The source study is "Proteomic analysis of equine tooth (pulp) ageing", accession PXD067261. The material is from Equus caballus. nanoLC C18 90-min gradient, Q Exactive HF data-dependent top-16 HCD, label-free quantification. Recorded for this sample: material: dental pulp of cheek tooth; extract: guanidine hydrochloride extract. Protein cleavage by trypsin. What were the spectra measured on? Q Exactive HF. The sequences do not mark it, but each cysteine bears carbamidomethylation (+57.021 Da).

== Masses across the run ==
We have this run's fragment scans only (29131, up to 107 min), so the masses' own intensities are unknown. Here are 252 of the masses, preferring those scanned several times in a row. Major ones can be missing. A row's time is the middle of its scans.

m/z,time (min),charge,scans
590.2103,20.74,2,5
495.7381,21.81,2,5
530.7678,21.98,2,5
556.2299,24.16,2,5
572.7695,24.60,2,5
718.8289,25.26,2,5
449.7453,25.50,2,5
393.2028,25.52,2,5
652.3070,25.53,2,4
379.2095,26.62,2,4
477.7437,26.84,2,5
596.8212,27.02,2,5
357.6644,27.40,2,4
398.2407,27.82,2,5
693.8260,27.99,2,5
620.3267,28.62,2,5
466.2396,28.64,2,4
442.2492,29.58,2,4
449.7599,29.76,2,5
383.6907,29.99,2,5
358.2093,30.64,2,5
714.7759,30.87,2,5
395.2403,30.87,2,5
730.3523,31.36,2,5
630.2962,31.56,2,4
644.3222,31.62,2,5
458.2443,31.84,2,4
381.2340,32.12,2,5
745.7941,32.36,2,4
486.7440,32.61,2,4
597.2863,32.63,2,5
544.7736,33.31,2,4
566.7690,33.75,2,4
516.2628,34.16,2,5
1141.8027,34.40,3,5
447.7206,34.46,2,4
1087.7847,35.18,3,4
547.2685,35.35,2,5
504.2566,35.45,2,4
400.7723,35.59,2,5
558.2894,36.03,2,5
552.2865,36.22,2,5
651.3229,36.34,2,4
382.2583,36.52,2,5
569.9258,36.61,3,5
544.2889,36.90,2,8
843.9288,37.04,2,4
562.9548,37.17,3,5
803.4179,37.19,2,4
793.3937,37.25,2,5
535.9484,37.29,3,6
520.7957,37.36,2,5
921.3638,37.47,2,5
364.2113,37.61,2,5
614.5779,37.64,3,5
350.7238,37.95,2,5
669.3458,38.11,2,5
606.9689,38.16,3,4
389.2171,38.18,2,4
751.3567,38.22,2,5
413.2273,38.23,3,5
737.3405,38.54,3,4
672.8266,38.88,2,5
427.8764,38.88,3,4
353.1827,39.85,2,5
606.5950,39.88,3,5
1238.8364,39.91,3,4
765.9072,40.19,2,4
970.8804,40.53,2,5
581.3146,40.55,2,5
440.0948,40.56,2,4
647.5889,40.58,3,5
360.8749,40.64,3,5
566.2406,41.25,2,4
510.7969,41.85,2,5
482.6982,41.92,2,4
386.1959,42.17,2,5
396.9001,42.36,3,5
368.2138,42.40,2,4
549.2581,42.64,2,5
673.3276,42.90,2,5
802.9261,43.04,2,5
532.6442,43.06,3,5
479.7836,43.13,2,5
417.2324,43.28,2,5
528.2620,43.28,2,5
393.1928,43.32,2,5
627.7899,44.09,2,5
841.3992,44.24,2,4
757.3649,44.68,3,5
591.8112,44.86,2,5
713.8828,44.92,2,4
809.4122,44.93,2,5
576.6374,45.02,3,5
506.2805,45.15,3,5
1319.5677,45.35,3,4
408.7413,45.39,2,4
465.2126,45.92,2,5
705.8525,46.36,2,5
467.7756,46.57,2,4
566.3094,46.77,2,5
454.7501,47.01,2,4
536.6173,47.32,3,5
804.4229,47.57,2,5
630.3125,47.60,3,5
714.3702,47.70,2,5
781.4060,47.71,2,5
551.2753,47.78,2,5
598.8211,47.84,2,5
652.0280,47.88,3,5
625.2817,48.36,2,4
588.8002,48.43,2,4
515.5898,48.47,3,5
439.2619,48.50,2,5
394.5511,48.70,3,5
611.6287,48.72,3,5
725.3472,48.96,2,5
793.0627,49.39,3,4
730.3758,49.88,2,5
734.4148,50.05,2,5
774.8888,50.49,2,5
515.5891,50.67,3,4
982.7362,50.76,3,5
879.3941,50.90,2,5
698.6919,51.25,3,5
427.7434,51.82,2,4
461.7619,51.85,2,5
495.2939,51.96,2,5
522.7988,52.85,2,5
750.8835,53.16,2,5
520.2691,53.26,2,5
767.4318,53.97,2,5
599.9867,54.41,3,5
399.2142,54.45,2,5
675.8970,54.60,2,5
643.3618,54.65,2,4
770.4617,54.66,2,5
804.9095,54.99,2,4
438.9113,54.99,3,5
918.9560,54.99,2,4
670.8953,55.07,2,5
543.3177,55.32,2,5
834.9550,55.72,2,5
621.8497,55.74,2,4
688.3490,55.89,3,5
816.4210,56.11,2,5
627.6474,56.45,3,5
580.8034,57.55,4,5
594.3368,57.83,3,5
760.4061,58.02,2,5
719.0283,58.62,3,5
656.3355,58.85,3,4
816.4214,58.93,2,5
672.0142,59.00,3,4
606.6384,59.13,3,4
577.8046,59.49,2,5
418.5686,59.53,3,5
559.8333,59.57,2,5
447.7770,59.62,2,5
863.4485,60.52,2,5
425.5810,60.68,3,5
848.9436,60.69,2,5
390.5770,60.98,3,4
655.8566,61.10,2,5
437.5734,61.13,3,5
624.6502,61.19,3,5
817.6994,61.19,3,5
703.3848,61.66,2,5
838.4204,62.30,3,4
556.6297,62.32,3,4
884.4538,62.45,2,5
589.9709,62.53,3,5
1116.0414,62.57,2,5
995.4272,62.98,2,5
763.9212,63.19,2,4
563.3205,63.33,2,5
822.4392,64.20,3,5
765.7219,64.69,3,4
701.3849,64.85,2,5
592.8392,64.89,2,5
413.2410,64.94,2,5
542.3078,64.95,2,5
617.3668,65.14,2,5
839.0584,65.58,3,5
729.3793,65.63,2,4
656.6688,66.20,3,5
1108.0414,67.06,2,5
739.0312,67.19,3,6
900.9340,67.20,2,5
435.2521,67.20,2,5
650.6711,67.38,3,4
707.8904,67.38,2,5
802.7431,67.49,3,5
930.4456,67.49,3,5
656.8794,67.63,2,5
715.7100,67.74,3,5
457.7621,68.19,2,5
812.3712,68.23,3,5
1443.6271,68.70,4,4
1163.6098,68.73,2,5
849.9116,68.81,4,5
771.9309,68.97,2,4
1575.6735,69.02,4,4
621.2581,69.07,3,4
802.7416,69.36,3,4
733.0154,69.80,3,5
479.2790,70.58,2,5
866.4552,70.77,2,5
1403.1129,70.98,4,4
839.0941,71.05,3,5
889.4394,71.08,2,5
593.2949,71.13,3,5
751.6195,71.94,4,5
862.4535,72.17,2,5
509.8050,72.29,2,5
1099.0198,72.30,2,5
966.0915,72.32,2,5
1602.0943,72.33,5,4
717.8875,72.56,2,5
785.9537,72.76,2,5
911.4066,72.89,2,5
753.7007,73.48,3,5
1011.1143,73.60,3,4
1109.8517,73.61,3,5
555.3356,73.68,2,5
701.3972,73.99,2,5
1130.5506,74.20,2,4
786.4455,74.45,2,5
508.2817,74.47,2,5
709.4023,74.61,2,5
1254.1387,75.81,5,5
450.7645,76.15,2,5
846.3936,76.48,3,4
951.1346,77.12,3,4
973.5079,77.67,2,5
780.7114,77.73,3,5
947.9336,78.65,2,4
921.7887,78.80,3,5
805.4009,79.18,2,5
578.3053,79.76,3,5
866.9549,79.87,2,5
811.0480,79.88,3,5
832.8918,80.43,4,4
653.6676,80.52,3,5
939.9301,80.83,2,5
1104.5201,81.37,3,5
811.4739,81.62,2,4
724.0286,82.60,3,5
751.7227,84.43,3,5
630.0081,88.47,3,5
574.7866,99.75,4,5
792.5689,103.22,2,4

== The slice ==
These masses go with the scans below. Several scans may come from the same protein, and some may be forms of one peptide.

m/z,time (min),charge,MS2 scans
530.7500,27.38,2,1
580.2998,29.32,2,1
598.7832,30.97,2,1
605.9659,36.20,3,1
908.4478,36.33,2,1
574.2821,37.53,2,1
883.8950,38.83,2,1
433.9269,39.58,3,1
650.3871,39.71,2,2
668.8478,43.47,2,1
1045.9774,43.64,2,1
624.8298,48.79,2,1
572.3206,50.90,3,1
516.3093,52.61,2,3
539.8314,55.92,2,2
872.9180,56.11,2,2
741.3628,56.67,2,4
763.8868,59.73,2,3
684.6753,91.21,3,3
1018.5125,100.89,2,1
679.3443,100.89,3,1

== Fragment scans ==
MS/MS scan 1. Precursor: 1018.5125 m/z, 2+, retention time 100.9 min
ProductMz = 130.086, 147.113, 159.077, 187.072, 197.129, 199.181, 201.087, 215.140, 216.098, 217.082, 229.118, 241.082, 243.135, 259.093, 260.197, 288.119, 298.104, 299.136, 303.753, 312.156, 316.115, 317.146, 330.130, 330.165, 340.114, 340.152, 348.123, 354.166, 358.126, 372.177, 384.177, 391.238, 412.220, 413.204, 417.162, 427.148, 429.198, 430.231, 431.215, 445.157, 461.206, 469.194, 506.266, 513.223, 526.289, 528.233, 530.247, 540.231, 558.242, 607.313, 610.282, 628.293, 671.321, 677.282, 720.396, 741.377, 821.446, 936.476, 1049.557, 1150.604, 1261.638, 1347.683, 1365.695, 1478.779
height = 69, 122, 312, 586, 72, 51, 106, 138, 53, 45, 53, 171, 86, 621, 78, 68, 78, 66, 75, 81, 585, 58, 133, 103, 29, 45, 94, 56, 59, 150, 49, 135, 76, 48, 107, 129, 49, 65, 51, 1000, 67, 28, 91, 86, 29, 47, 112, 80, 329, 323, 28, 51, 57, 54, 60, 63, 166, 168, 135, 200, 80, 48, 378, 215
First choice: DAEEIISQTIDTITDMIK (99%)
Interpreted peaks:
| m/z | ion |
|---|---|
| 147.113 | y1 |
| 260.197 | y2 |
| 391.238 | y3 |
| 506.266 | y4 |
| 607.313 | y5 |
| 720.396 | y6 |
| 821.446 | y7 |
| 936.476 | y8 |
| 1049.557 | y9 |
| 1150.604 | y10 |
| 1365.695 | y12 |
| 1478.779 | y13 |
| 187.072 | b2 |
| 316.115 | b3 |
| 445.157 | b4 |
| 558.242 | b5 |
| 671.321 | b6 |
| 130.086 | y1-NH3 |
| 1261.638 | y11-NH3 |
| 1347.683 | y12-H2O |
| 298.104 | b3-H2O |
| 427.148 | b4-H2O |
| 540.231 | b5-H2O |
| 159.077 | a2 |
| 288.119 | a3 |
| 417.162 | a4 |
| 530.247 | a5 |
| 197.129 | TI-H2O internal |
| 201.087 | AE internal |
| 215.140 | TI internal |
| 216.098 | SQ internal |
| 217.082 | DT internal |
| 229.118 | ID internal |
| 241.082 | EE-H2O internal |
| 243.135 | EI internal |
| 259.093 | EE internal |
| 299.136 | SQT-H2O internal |
| 312.156 | TID-H2O internal |
| 317.146 | SQT internal |
| 330.130 | AEE internal |
| 330.165 | TID internal |
| 348.123 | TDM internal |
| 354.166 | EEI-H2O internal |
| 372.177 | EEI internal |
| 430.231 | ISQT internal |
| 431.215 | TIDT internal |
| 461.206 | ITDM internal |

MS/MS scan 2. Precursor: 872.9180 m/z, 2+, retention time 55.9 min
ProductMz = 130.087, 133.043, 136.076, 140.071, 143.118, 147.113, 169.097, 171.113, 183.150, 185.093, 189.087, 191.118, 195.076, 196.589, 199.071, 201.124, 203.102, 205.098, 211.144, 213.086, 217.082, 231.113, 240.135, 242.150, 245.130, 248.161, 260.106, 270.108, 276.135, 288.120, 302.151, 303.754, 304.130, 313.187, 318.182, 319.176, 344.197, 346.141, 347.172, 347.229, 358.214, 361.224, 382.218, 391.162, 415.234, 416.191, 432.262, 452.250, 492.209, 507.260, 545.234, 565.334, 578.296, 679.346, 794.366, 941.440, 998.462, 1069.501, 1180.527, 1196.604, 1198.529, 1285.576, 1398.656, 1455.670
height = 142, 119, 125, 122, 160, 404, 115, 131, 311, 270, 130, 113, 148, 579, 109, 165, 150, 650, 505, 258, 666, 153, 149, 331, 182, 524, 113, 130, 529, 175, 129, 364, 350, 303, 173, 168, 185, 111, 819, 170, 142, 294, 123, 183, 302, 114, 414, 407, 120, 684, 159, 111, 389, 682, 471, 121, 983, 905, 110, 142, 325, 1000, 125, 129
First choice: AAFGLSEAGFDTACVTK (99%)
Interpreted peaks:
| m/z | ion |
|---|---|
| 147.113 | y1 |
| 248.161 | y2 |
| 347.229 | y3 |
| 507.260 | y4 |
| 578.296 | y5 |
| 679.346 | y6 |
| 794.366 | y7 |
| 941.440 | y8 |
| 998.462 | y9 |
| 1069.501 | y10 |
| 1285.576 | y12 |
| 1398.656 | y13 |
| 1455.670 | y14 |
| 347.172 | b4 |
| 130.087 | y1-NH3 |
| 1180.527 | y11-H2O |
| 319.176 | a4 |
| 143.118 | GL-CO internal |
| 171.113 | GL internal |
| 189.087 | SE-CO internal |
| 199.071 | SE-H2O internal |
| 201.124 | LS internal |
| 205.098 | FG internal |
| 217.082 | SE internal |
| 260.106 | CV internal |
| 270.108 | SEA-H2O internal |
| 276.135 | AFG internal |
| 288.120 | SEA internal |
| 318.182 | FGL internal |
| 391.162 | AGFD internal |
| 133.043 | imm C(cam) |

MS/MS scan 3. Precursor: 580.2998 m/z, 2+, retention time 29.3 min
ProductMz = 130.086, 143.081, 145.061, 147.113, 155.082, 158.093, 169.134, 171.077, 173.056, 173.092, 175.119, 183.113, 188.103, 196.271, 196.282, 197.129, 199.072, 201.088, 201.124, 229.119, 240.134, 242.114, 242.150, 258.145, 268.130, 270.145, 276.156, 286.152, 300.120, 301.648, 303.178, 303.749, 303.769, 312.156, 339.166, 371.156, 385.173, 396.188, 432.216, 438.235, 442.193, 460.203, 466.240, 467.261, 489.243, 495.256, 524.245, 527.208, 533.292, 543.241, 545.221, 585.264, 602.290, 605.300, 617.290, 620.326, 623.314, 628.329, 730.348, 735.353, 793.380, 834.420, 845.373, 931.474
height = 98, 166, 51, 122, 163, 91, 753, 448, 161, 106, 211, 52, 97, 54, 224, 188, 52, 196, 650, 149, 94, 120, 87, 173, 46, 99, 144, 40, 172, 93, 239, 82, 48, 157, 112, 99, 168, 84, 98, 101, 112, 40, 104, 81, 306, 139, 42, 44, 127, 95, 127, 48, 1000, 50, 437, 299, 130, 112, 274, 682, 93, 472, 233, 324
First choice: VEPVDSSGIEK (99%)
Interpreted peaks:
| m/z | ion |
|---|---|
| 147.113 | y1 |
| 276.156 | y2 |
| 533.292 | y5 |
| 620.326 | y6 |
| 735.353 | y7 |
| 834.420 | y8 |
| 931.474 | y9 |
| 466.240 | y9++ |
| 229.119 | b2 |
| 130.086 | y1-NH3 |
| 258.145 | y2-H2O |
| 201.124 | a2 |
| 312.156 | PVD internal |
| 543.241 | PVDSSG internal |

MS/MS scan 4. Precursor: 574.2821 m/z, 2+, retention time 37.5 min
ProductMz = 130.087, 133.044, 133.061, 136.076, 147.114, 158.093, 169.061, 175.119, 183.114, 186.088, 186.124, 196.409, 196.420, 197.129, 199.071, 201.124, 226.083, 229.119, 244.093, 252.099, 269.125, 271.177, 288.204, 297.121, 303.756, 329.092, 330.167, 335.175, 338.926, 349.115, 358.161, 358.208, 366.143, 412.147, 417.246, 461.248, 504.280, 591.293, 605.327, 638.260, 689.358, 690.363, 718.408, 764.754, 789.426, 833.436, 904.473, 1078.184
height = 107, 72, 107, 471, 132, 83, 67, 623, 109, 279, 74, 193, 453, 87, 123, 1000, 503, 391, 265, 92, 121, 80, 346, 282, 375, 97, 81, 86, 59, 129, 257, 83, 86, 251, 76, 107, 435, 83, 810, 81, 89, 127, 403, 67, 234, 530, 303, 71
First choice: ENADLTSELR (99%)
Interpreted peaks:
| m/z | ion |
|---|---|
| 175.119 | y1 |
| 288.204 | y2 |
| 417.246 | y3 |
| 504.280 | y4 |
| 605.327 | y5 |
| 718.408 | y6 |
| 833.436 | y7 |
| 904.473 | y8 |
| 244.093 | b2 |
| 158.093 | y1-NH3 |
| 271.177 | y2-NH3 |
| 226.083 | b2-H2O |
| 297.121 | b3-H2O |
| 412.147 | b4-H2O |
| 186.088 | NA internal |
| 201.124 | DL-CO internal |
| 229.119 | DL internal |
| 330.167 | DLT internal |

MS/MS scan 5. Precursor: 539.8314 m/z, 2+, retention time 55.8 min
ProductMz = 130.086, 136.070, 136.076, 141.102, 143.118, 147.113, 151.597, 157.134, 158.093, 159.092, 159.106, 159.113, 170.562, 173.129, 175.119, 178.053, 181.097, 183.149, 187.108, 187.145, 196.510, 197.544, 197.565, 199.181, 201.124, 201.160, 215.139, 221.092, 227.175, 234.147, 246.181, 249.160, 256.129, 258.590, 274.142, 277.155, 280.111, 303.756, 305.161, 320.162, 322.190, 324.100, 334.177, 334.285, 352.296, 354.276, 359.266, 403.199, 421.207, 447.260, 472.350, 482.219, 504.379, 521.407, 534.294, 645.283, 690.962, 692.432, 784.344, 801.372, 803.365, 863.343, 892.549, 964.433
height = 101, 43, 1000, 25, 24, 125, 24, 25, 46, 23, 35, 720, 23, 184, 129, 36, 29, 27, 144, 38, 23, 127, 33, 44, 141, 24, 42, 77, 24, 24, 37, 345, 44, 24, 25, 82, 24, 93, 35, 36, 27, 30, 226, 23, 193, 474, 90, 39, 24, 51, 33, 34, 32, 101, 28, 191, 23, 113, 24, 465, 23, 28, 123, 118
First choice: SVSIGYLLVK (99%)
Interpreted peaks:
| m/z | ion |
|---|---|
| 147.113 | y1 |
| 246.181 | y2 |
| 359.266 | y3 |
| 472.350 | y4 |
| 692.432 | y6 |
| 892.549 | y8 |
| 187.108 | b2 |
| 274.142 | b3 |
| 130.086 | y1-NH3 |
| 256.129 | b3-H2O |
| 159.113 | a2 |
| 421.207 | SIGY internal |
| 447.260 | IGYL internal |
| 136.076 | imm Y |
Another precursor seems to contribute: LYGVYCFR [z=2] - y1 175.119, b2 277.155, y2 322.190, b3 334.177, y3 482.219, y4 645.283, y6 801.372, y7 964.433

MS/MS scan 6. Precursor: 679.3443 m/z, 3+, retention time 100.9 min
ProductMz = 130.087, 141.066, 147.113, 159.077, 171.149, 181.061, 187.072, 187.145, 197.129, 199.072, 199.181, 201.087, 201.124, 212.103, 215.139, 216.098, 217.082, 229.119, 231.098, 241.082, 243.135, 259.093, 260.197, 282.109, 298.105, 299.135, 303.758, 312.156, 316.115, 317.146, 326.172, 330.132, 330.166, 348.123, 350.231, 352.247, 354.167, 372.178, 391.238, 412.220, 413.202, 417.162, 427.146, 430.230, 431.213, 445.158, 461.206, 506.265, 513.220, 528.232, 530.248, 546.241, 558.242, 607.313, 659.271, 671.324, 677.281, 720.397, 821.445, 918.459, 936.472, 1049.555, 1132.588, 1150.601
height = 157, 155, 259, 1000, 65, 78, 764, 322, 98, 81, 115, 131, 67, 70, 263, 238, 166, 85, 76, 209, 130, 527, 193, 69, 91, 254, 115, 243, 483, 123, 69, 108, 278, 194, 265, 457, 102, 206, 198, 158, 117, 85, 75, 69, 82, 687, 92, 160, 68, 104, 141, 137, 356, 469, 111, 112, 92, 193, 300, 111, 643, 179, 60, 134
The same neutral mass as scan 1, in a different charge state and at about the same time. Shared peaks include that scan's y3, y4, y5, y6, y7, y8, y9 and y10.
First choice: DAEEIISQTIDTITDMIK (99%)
Interpreted peaks:
| m/z | ion |
|---|---|
| 147.113 | y1 |
| 260.197 | y2 |
| 391.238 | y3 |
| 506.265 | y4 |
| 607.313 | y5 |
| 720.397 | y6 |
| 821.445 | y7 |
| 936.472 | y8 |
| 1049.555 | y9 |
| 1150.601 | y10 |
| 187.072 | b2 |
| 316.115 | b3 |
| 445.158 | b4 |
| 558.242 | b5 |
| 671.324 | b6 |
| 130.087 | y1-NH3 |
| 918.459 | y8-H2O |
| 1132.588 | y10-H2O |
| 298.105 | b3-H2O |
| 427.146 | b4-H2O |
| 159.077 | a2 |
| 417.162 | a4 |
| 530.248 | a5 |
| 187.145 | TI-CO internal |
| 197.129 | TI-H2O internal |
| 199.072 | DT-H2O internal |
| 201.087 | AE internal |
| 201.124 | IS internal |
| 215.139 | TI internal |
| 216.098 | SQ internal |
| 217.082 | DT internal |
| 229.119 | ID internal |
| 231.098 | EE-CO internal |
| 241.082 | EE-H2O internal |
| 243.135 | EI internal |
| 259.093 | EE internal |
| 299.135 | SQT-H2O internal |
| 312.156 | TID-H2O internal |
| 317.146 | SQT internal |
| 330.132 | AEE internal |
| 330.166 | TID internal |
| 348.123 | TDM internal |
| 354.167 | EEI-H2O internal |
| 372.178 | EEI internal |
| 430.230 | ISQT internal |
| 431.213 | TIDT internal |
| 461.206 | ITDM internal |

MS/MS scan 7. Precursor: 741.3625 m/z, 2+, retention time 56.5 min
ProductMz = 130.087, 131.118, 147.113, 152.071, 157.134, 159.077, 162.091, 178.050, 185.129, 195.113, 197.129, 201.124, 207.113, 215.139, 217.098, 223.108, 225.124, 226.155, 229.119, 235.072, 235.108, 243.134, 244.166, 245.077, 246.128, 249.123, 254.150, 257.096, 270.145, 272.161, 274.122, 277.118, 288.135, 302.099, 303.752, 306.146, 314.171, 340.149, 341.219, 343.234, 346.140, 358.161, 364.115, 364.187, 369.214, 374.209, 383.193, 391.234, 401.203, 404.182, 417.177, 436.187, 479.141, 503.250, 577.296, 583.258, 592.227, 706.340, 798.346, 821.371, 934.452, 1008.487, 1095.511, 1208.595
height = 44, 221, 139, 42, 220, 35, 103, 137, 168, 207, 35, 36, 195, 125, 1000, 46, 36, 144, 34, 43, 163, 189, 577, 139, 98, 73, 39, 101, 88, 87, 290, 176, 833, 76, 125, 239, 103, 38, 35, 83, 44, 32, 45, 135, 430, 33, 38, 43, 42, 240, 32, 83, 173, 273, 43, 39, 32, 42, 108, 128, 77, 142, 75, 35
First choice: LCLSPLTNFCEK (90%)
Interpreted peaks:
| m/z | ion |
|---|---|
| 147.113 | y1 |
| 436.187 | y3 |
| 583.258 | y4 |
| 798.346 | y6 |
| 1008.487 | y8 |
| 1095.511 | y9 |
| 1208.595 | y10 |
| 274.122 | b2 |
| 130.087 | y1-NH3 |
| 246.128 | a2 |

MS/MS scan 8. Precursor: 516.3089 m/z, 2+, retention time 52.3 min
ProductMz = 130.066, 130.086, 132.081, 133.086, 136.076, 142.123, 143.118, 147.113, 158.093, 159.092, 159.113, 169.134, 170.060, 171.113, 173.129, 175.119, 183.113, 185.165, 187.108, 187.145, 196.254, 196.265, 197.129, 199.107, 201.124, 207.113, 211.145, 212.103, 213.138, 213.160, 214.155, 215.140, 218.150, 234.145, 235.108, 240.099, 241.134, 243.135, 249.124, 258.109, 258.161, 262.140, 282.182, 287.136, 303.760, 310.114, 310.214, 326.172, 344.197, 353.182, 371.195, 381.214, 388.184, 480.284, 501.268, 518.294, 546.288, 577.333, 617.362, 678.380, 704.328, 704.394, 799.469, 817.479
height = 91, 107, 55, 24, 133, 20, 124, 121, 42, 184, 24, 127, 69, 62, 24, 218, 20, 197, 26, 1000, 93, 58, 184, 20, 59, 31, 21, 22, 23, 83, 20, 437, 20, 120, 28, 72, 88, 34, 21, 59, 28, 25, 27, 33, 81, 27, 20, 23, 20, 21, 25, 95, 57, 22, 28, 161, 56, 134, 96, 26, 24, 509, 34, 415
First choice: TLISVLTER (99%)
Interpreted peaks:
| m/z | ion |
|---|---|
| 175.119 | y1 |
| 518.294 | y4 |
| 617.362 | y5 |
| 704.394 | y6 |
| 817.479 | y7 |
| 215.140 | b2 |
| 158.093 | y1-NH3 |
| 287.136 | y2-NH3 |
| 388.184 | y3-NH3 |
| 501.268 | y4-NH3 |
| 799.469 | y7-H2O |
| 197.129 | b2-H2O |
| 310.214 | b3-H2O |
| 187.145 | a2 |
| 159.113 | SV-CO internal |
| 173.129 | IS-CO internal |
| 183.113 | IS-H2O internal |
| 185.165 | VL-CO internal |
| 187.108 | SV internal |
| 201.124 | IS internal |
| 213.160 | VL internal |

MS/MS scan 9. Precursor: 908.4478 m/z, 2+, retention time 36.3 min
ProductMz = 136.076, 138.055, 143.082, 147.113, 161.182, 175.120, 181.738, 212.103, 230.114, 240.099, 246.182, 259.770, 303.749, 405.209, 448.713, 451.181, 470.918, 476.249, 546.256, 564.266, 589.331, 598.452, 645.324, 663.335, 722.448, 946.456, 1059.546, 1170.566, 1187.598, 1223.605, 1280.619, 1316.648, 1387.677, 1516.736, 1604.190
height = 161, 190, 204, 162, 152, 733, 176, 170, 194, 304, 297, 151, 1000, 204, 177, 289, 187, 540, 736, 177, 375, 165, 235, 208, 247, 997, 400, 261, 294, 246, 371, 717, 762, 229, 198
First choice: ATQQAEQLNNELATER (99%)
Interpreted peaks:
| m/z | ion |
|---|---|
| 175.120 | y1 |
| 405.209 | y3 |
| 476.249 | y4 |
| 589.331 | y5 |
| 946.456 | y8 |
| 1059.546 | y9 |
| 1187.598 | y10 |
| 1316.648 | y11 |
| 1387.677 | y12 |
| 1170.566 | y10-NH3 |
| 212.103 | TQ-H2O internal |
| 230.114 | TQ internal |

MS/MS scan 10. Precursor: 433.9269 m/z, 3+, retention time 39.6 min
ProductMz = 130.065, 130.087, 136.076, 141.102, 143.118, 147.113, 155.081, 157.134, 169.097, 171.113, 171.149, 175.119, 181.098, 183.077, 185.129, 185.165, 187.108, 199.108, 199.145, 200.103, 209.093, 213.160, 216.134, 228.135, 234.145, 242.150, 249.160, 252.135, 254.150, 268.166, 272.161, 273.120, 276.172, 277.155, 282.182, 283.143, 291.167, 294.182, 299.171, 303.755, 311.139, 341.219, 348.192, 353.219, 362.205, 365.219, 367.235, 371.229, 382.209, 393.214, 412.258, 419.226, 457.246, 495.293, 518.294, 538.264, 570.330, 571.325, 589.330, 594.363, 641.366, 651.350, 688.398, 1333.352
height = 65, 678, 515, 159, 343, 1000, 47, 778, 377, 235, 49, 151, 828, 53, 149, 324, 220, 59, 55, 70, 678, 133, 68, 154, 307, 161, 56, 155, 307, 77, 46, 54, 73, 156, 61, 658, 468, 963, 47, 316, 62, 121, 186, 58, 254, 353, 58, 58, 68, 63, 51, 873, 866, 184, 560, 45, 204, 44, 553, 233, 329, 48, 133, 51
First choice: VLQATVVAVGAGSK (99%)
Interpreted peaks:
| m/z | ion |
|---|---|
| 147.113 | y1 |
| 234.145 | y2 |
| 291.167 | y3 |
| 362.205 | y4 |
| 419.226 | y5 |
| 518.294 | y6 |
| 589.330 | y7 |
| 688.398 | y8 |
| 213.160 | b2 |
| 341.219 | b3 |
| 412.258 | b4 |
| 130.087 | y1-NH3 |
| 216.134 | y2-H2O |
| 571.325 | y7-H2O |
| 495.293 | b5-H2O |
| 594.363 | b6-H2O |
| 185.165 | a2 |
| 228.135 | AVG internal |
| 254.150 | ATV-H2O internal |
| 272.161 | ATV internal |
| 273.120 | GAGS internal |
| 299.171 | AVGA internal |
| 371.229 | ATVV internal |

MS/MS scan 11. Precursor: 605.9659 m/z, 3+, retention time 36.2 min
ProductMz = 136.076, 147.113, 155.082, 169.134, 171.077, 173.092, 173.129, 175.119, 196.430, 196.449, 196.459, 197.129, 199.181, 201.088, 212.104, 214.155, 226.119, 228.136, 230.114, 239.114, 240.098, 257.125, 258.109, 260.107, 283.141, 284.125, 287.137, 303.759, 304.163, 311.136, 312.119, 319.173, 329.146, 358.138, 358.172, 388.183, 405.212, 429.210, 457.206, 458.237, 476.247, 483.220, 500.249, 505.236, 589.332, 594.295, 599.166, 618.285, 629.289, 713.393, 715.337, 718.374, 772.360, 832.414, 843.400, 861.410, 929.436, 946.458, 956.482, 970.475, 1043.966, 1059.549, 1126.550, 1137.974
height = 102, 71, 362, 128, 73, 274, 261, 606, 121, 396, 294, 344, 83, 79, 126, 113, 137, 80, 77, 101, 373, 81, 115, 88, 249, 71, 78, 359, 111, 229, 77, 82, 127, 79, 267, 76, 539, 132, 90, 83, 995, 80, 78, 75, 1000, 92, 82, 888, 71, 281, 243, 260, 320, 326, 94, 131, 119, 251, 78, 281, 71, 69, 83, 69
The same neutral mass as scan 9, at another charge and at about the same time. Recurring here: that scan's y1, y3, y4, y5, y8 and y9.
First choice: ATQQAEQLNNELATER (99%)
Interpreted peaks:
| m/z | ion |
|---|---|
| 175.119 | y1 |
| 304.163 | y2 |
| 405.212 | y3 |
| 476.247 | y4 |
| 589.332 | y5 |
| 718.374 | y6 |
| 832.414 | y7 |
| 946.458 | y8 |
| 1059.549 | y9 |
| 173.092 | b2 |
| 429.210 | b4 |
| 500.249 | b5 |
| 629.289 | b6 |
| 287.137 | y2-NH3 |
| 388.183 | y3-NH3 |
| 458.237 | y4-H2O |
| 230.114 | y4-NH3++ |
| 929.436 | y8-NH3 |
| 155.082 | b2-H2O |
| 283.141 | b3-H2O |
| 284.125 | b3-NH3 |
| 483.220 | b5-NH3 |
| 201.088 | AE internal |
| 228.136 | LN internal |
| 240.098 | EQ-H2O internal |
| 257.125 | QQ internal |
| 258.109 | EQ internal |
| 311.136 | QAE-H2O internal |
| 329.146 | QAE internal |
| 358.138 | NNE internal |
| 358.172 | TQQ internal |
| 457.206 | QQAE internal |

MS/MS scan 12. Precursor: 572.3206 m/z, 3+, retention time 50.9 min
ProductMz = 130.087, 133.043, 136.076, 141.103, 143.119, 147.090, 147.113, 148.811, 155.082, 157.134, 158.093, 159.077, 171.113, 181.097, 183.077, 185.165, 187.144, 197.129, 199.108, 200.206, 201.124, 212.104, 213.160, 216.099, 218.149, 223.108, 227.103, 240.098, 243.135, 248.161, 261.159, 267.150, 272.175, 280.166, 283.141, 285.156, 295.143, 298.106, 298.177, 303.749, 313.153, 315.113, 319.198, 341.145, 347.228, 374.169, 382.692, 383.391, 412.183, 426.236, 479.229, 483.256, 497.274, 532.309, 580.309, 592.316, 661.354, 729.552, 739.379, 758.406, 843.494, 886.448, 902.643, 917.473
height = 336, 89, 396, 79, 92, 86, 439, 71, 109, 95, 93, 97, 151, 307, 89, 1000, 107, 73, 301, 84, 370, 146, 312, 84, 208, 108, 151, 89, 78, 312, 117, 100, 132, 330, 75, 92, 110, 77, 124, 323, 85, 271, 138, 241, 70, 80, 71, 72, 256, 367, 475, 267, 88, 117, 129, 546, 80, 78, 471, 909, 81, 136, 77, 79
First choice: LVPTVQATFPENAVTK (90%)
Interpreted peaks:
| m/z | ion |
|---|---|
| 147.113 | y1 |
| 248.161 | y2 |
| 347.228 | y3 |
| 532.309 | y5 |
| 661.354 | y6 |
| 758.406 | y7 |
| 213.160 | b2 |
| 130.087 | y1-NH3 |
| 201.124 | y4-NH3++ |
| 185.165 | a2 |
| 280.166 | VPT-H2O internal |
| 285.156 | NAV internal |
| 298.177 | VPT internal |
| 341.145 | PEN internal |
| 374.169 | FPE internal |
| 412.183 | PENA internal |
| 426.236 | PTVQ internal |
| 497.274 | PTVQA internal |

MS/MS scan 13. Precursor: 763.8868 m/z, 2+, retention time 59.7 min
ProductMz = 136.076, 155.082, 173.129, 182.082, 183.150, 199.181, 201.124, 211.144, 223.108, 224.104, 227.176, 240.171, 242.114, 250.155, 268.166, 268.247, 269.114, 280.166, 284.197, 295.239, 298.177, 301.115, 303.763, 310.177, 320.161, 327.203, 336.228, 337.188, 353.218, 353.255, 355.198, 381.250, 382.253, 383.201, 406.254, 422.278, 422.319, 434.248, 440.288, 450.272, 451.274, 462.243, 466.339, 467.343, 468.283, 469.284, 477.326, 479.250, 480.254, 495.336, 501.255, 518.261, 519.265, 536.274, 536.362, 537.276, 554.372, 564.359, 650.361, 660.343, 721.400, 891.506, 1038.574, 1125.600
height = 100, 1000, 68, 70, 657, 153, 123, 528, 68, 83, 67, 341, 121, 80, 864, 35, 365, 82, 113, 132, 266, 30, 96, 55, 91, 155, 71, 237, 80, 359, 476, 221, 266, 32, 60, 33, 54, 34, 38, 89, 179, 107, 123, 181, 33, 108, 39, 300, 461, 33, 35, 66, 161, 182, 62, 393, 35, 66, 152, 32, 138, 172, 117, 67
First choice: ANDTSFGLAAGVFTR (85%)
Interpreted peaks:
| m/z | ion |
|---|---|
| 650.361 | y6 |
| 721.400 | y7 |
| 891.506 | y9 |
| 1038.574 | y10 |
| 1125.600 | y11 |
| 301.115 | b3 |

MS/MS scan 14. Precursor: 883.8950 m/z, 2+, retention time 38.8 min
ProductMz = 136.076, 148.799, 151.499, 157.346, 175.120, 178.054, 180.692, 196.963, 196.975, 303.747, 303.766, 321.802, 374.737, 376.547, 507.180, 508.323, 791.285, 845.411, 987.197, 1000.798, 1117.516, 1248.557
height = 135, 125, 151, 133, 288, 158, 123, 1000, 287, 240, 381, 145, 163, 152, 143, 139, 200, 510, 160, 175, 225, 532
First choice: GEQGFMGNTGPTGSVGDR (60%)
Interpreted peaks:
| m/z | ion |
|---|---|
| 175.120 | y1 |
| 845.411 | y9 |
| 1117.516 | y12 |
| 1248.557 | y13 |

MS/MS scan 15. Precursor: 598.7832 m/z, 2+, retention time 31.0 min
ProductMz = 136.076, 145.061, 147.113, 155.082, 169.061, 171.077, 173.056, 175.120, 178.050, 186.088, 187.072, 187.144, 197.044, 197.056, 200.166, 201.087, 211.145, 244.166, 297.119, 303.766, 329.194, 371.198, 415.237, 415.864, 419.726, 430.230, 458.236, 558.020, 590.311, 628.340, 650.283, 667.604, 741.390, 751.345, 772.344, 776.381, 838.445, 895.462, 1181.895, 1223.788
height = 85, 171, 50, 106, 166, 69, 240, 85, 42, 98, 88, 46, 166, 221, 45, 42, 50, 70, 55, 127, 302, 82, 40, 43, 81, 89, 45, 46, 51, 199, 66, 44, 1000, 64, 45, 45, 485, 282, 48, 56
First choice: GDEGPP[Oxidation]GLEGPR (75%)
Interpreted peaks:
| m/z | ion |
|---|---|
| 175.120 | y1 |
| 329.194 | y3 |
| 458.236 | y4 |
| 628.340 | y6 |
| 741.390 | y7 |
| 371.198 | y7++ |
| 838.445 | y8 |
| 419.726 | y8++ |
| 895.462 | y9 |
| 173.056 | b2 |
| 145.061 | a2 |
| 155.082 | GP internal |
| 169.061 | EG-H2O internal |
| 171.077 | P[Oxidation]G internal |
| 187.072 | EG internal |

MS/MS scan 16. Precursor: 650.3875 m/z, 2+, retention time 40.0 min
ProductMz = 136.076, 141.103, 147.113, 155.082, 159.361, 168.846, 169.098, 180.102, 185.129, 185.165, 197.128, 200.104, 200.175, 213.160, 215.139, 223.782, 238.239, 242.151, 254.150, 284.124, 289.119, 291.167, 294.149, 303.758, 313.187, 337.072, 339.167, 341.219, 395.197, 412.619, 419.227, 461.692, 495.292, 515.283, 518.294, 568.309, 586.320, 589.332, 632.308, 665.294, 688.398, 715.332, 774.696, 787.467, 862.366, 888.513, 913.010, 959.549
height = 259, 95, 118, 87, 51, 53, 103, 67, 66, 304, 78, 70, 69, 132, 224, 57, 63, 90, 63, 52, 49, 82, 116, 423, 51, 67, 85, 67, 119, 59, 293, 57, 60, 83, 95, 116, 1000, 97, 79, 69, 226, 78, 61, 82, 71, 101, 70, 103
Same neutral mass as scan 10, in a different charge state and at about the same time. The peaks in common include that scan's b2, b3, y1, y3, y5, y6, y7 and y8.
First choice: VLQATVVAVGAGSK (99%)
Interpreted peaks:
| m/z | ion |
|---|---|
| 147.113 | y1 |
| 291.167 | y3 |
| 419.227 | y5 |
| 518.294 | y6 |
| 589.332 | y7 |
| 688.398 | y8 |
| 787.467 | y9 |
| 888.513 | y10 |
| 959.549 | y11 |
| 213.160 | b2 |
| 341.219 | b3 |
| 495.292 | b5-H2O |
| 185.165 | a2 |
| 313.187 | LQA internal |

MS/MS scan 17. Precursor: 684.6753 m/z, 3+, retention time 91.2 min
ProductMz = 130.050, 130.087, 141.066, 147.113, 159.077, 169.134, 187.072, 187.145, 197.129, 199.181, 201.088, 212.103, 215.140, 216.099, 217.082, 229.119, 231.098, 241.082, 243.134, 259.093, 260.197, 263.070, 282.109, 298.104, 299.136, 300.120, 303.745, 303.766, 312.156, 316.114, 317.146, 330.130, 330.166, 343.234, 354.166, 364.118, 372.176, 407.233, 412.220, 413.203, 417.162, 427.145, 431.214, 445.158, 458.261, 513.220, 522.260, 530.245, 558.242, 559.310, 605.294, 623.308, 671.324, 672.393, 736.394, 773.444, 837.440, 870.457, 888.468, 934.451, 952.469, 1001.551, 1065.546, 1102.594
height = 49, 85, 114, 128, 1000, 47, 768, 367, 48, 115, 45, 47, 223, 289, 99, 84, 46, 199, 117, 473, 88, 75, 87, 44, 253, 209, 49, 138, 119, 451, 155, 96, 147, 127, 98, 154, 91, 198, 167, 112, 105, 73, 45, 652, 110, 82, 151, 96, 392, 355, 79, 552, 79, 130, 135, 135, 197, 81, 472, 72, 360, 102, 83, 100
Relative to scan 6, this peptide measures about 15.99 Da heavier. The peaks in common include scan 6's b2, b3, b4, b5, b6, y1 and y2. Moved by the same mass: that scan's y3 to 407.233, y4 to 522.260, y5 to 623.308, y6 to 736.394, y7 to 837.440.
First choice: DAEEIISQTIDTITDM[Oxidation]IK (99%)
Interpreted peaks:
| m/z | ion |
|---|---|
| 147.113 | y1 |
| 260.197 | y2 |
| 407.233 | y3 |
| 522.260 | y4 |
| 623.308 | y5 |
| 312.156 | y5++ |
| 736.394 | y6 |
| 837.440 | y7 |
| 952.469 | y8 |
| 1065.546 | y9 |
| 187.072 | b2 |
| 316.114 | b3 |
| 445.158 | b4 |
| 558.242 | b5 |
| 671.324 | b6 |
| 130.087 | y1-NH3 |
| 343.234 | y3-CH4SO |
| 458.261 | y4-CH4SO |
| 559.310 | y5-CH4SO |
| 605.294 | y5-H2O |
| 672.393 | y6-CH4SO |
| 773.444 | y7-CH4SO |
| 888.468 | y8-CH4SO |
| 934.451 | y8-H2O |
| 1001.551 | y9-CH4SO |
| 1102.594 | y10-CH4SO |
| 298.104 | b3-H2O |
| 427.145 | b4-H2O |
| 159.077 | a2 |
| 417.162 | a4 |
| 530.245 | a5 |
| 187.145 | TI-CO internal |
| 197.129 | TI-H2O internal |
| 201.088 | AE internal |
| 215.140 | TI internal |
| 216.099 | SQ internal |
| 217.082 | DT internal |
| 229.119 | ID internal |
| 231.098 | EE-CO internal |
| 241.082 | EE-H2O internal |
| 243.134 | EI internal |
| 259.093 | EE internal |
| 263.070 | DM[Oxidation] internal |
| 299.136 | SQT-H2O internal |
| 317.146 | SQT internal |
| 330.130 | AEE internal |
| 330.166 | TID internal |
| 354.166 | EEI-H2O internal |
| 364.118 | TDM[Oxidation] internal |
| 372.176 | EEI internal |
| 431.214 | TIDT internal |

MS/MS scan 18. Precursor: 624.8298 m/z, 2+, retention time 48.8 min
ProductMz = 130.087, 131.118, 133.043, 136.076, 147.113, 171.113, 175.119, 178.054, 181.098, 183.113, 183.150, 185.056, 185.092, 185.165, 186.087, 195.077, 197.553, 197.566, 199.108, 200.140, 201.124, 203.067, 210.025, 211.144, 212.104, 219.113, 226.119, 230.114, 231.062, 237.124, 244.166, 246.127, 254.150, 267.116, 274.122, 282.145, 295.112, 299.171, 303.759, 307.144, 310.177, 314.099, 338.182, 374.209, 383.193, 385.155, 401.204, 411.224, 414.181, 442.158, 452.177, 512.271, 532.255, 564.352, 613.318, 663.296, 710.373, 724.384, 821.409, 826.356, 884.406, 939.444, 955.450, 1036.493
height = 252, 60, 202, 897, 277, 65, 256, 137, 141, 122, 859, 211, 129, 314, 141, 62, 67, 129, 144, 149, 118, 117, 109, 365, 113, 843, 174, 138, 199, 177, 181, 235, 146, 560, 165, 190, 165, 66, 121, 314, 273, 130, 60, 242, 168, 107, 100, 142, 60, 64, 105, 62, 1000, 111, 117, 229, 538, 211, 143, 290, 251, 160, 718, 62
First choice: VIPLYMPQCK (99%)
Interpreted peaks:
| m/z | ion |
|---|---|
| 147.113 | y1 |
| 307.144 | y2 |
| 532.255 | y4 |
| 663.296 | y5 |
| 826.356 | y6 |
| 939.444 | y7 |
| 1036.493 | y8 |
| 130.087 | y1-NH3 |
| 185.165 | a2 |
| 374.209 | PLY internal |
| 133.043 | imm C(cam) |
| 136.076 | imm Y |
Another precursor seems to contribute: DDTQCLANLQPTTTYK [z=3] - b2 231.062, y2 310.177, y3 411.224, y4 512.271, y5 613.318, y6 710.373

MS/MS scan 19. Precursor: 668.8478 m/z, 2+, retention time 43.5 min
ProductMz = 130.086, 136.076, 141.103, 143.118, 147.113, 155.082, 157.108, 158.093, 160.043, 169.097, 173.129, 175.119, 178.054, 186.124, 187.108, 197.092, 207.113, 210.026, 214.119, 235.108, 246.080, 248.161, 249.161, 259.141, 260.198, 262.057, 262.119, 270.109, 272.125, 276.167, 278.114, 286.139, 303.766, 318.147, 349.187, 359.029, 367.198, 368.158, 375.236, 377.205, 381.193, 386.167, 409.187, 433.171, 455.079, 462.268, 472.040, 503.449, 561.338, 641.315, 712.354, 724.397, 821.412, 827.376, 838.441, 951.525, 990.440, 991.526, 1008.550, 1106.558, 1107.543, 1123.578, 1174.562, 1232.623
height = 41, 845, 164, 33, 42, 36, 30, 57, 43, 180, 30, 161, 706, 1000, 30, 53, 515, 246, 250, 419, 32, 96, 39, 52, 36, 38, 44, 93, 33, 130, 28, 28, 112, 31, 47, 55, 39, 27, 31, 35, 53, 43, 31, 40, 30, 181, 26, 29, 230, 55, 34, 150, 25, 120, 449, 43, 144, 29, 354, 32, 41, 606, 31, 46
First choice: NVDGINYVSVTR (99%)
Interpreted peaks:
| m/z | ion |
|---|---|
| 175.119 | y1 |
| 276.167 | y2 |
| 375.236 | y3 |
| 462.268 | y4 |
| 561.338 | y5 |
| 724.397 | y6 |
| 838.441 | y7 |
| 951.525 | y8 |
| 1008.550 | y9 |
| 1123.578 | y10 |
| 214.119 | b2 |
| 386.167 | b4 |
| 157.108 | y1-H2O |
| 158.093 | y1-NH3 |
| 259.141 | y2-NH3 |
| 821.412 | y7-NH3 |
| 991.526 | y9-NH3 |
| 1106.558 | y10-NH3 |
| 197.092 | b2-NH3 |
| 368.158 | b4-H2O |
| 186.124 | a2 |
| 169.097 | VS-H2O internal |
| 187.108 | VS internal |
| 272.125 | VDG internal |
| 278.114 | NY internal |
| 286.139 | DGI internal |
| 136.076 | imm Y |
Another precursor seems to contribute: YALYDATYETK [z=2] - y1 147.113, b2 235.108, y2 248.161, y3 377.205, y5 641.315, y6 712.354, y7 827.376, y8 990.440, y10 1174.562

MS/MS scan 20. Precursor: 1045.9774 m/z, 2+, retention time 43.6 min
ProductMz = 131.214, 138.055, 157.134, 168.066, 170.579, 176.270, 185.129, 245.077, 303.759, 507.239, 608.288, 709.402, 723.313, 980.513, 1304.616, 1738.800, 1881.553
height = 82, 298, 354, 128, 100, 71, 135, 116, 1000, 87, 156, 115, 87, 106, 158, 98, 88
First choice: AIEDEGGNPDEIEITSEGSK with an M+1 precursor (60%)
Interpreted peaks:
| m/z | ion |
|---|---|
| 507.239 | y5 |
| 608.288 | y6 |
| 1304.616 | y12 |
| 185.129 | b2 |
| 157.134 | a2 |

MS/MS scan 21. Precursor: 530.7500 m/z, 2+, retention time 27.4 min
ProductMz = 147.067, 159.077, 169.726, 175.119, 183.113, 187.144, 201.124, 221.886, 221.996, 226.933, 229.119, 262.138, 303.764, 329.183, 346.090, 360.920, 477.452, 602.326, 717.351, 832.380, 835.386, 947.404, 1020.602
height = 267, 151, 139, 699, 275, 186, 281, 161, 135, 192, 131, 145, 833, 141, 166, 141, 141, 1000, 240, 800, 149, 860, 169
First choice: IDDDANLER (99%)
Interpreted peaks:
| m/z | ion |
|---|---|
| 175.119 | y1 |
| 602.326 | y5 |
| 717.351 | y6 |
| 832.380 | y7 |
| 947.404 | y8 |
| 229.119 | b2 |
| 201.124 | a2 |
| 346.090 | DDD internal |

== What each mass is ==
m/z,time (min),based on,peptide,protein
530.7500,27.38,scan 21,IDDDANLER,Enoyl reductase (ER) domain-containing protein (A0A3Q2HYX3)
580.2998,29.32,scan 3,VEPVDSSGIEK,4-trimethylaminobutyraldehyde dehydrogenase (A0A9L0S1T3)
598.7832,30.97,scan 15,GDEGPP[Oxidation]GLEGPR (uncertain),"COL6A1, if the peptide is right"
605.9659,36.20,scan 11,ATQQAEQLNNELATER,MYH11
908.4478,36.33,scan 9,ATQQAEQLNNELATER,MYH11
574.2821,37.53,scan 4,ENADLTSELR,MYH11
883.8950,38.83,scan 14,GEQGFMGNTGPTGSVGDR (uncertain),"COL4A2, if the peptide is right"
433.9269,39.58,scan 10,VLQATVVAVGAGSK,HSPE1
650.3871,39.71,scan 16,VLQATVVAVGAGSK,HSPE1
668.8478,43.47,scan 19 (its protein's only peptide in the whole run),NVDGINYVSVTR,CTSZ (rests on one peptide)
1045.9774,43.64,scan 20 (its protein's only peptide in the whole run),AIEDEGGNPDEIEITSEGSK with an M+1 precursor (uncertain),"SAFB, if the peptide is right (rests on one peptide)"
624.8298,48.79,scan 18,VIPLYMPQCK,Enoyl reductase (ER) domain-containing protein (A0A3Q2HYX3)
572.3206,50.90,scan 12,LVPTVQATFPENAVTK,ANK1
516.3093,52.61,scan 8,TLISVLTER,ANXA3
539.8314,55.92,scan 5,SVSIGYLLVK,COL4A2
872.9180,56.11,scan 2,AAFGLSEAGFDTACVTK,SDHA
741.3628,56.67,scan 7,LCLSPLTNFCEK,Enoyl reductase (ER) domain-containing protein (A0A3Q2HYX3)
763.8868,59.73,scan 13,ANDTSFGLAAGVFTR,a variant or close relative of 4-trimethylaminobutyraldehyde dehydrogenase (A0A9L0S1T3)
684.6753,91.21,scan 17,DAEEIISQTIDTITDM[Oxidation]IK,COL6A1
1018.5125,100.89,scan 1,DAEEIISQTIDTITDMIK,COL6A1
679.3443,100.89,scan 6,DAEEIISQTIDTITDMIK,COL6A1

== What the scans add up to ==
- Scans 3 and 13: 2 peptides of 4-trimethylaminobutyraldehyde dehydrogenase (A0A9L0S1T3) or of its close relatives.
- Scans 4, 9 and 11: 2 peptides of Myosin-11 (MYH11, A0A9L0RC69). These scans cover residues 1187-1196 and 1717-1732 of its 1927 residues.
- Scans 7, 18 and 21: 3 peptides of Enoyl reductase (ER) domain-containing protein (LOC111772842, A0A3Q2HYX3). These scans cover residues 91-100, 104-115 and 166-174 of its 380 residues.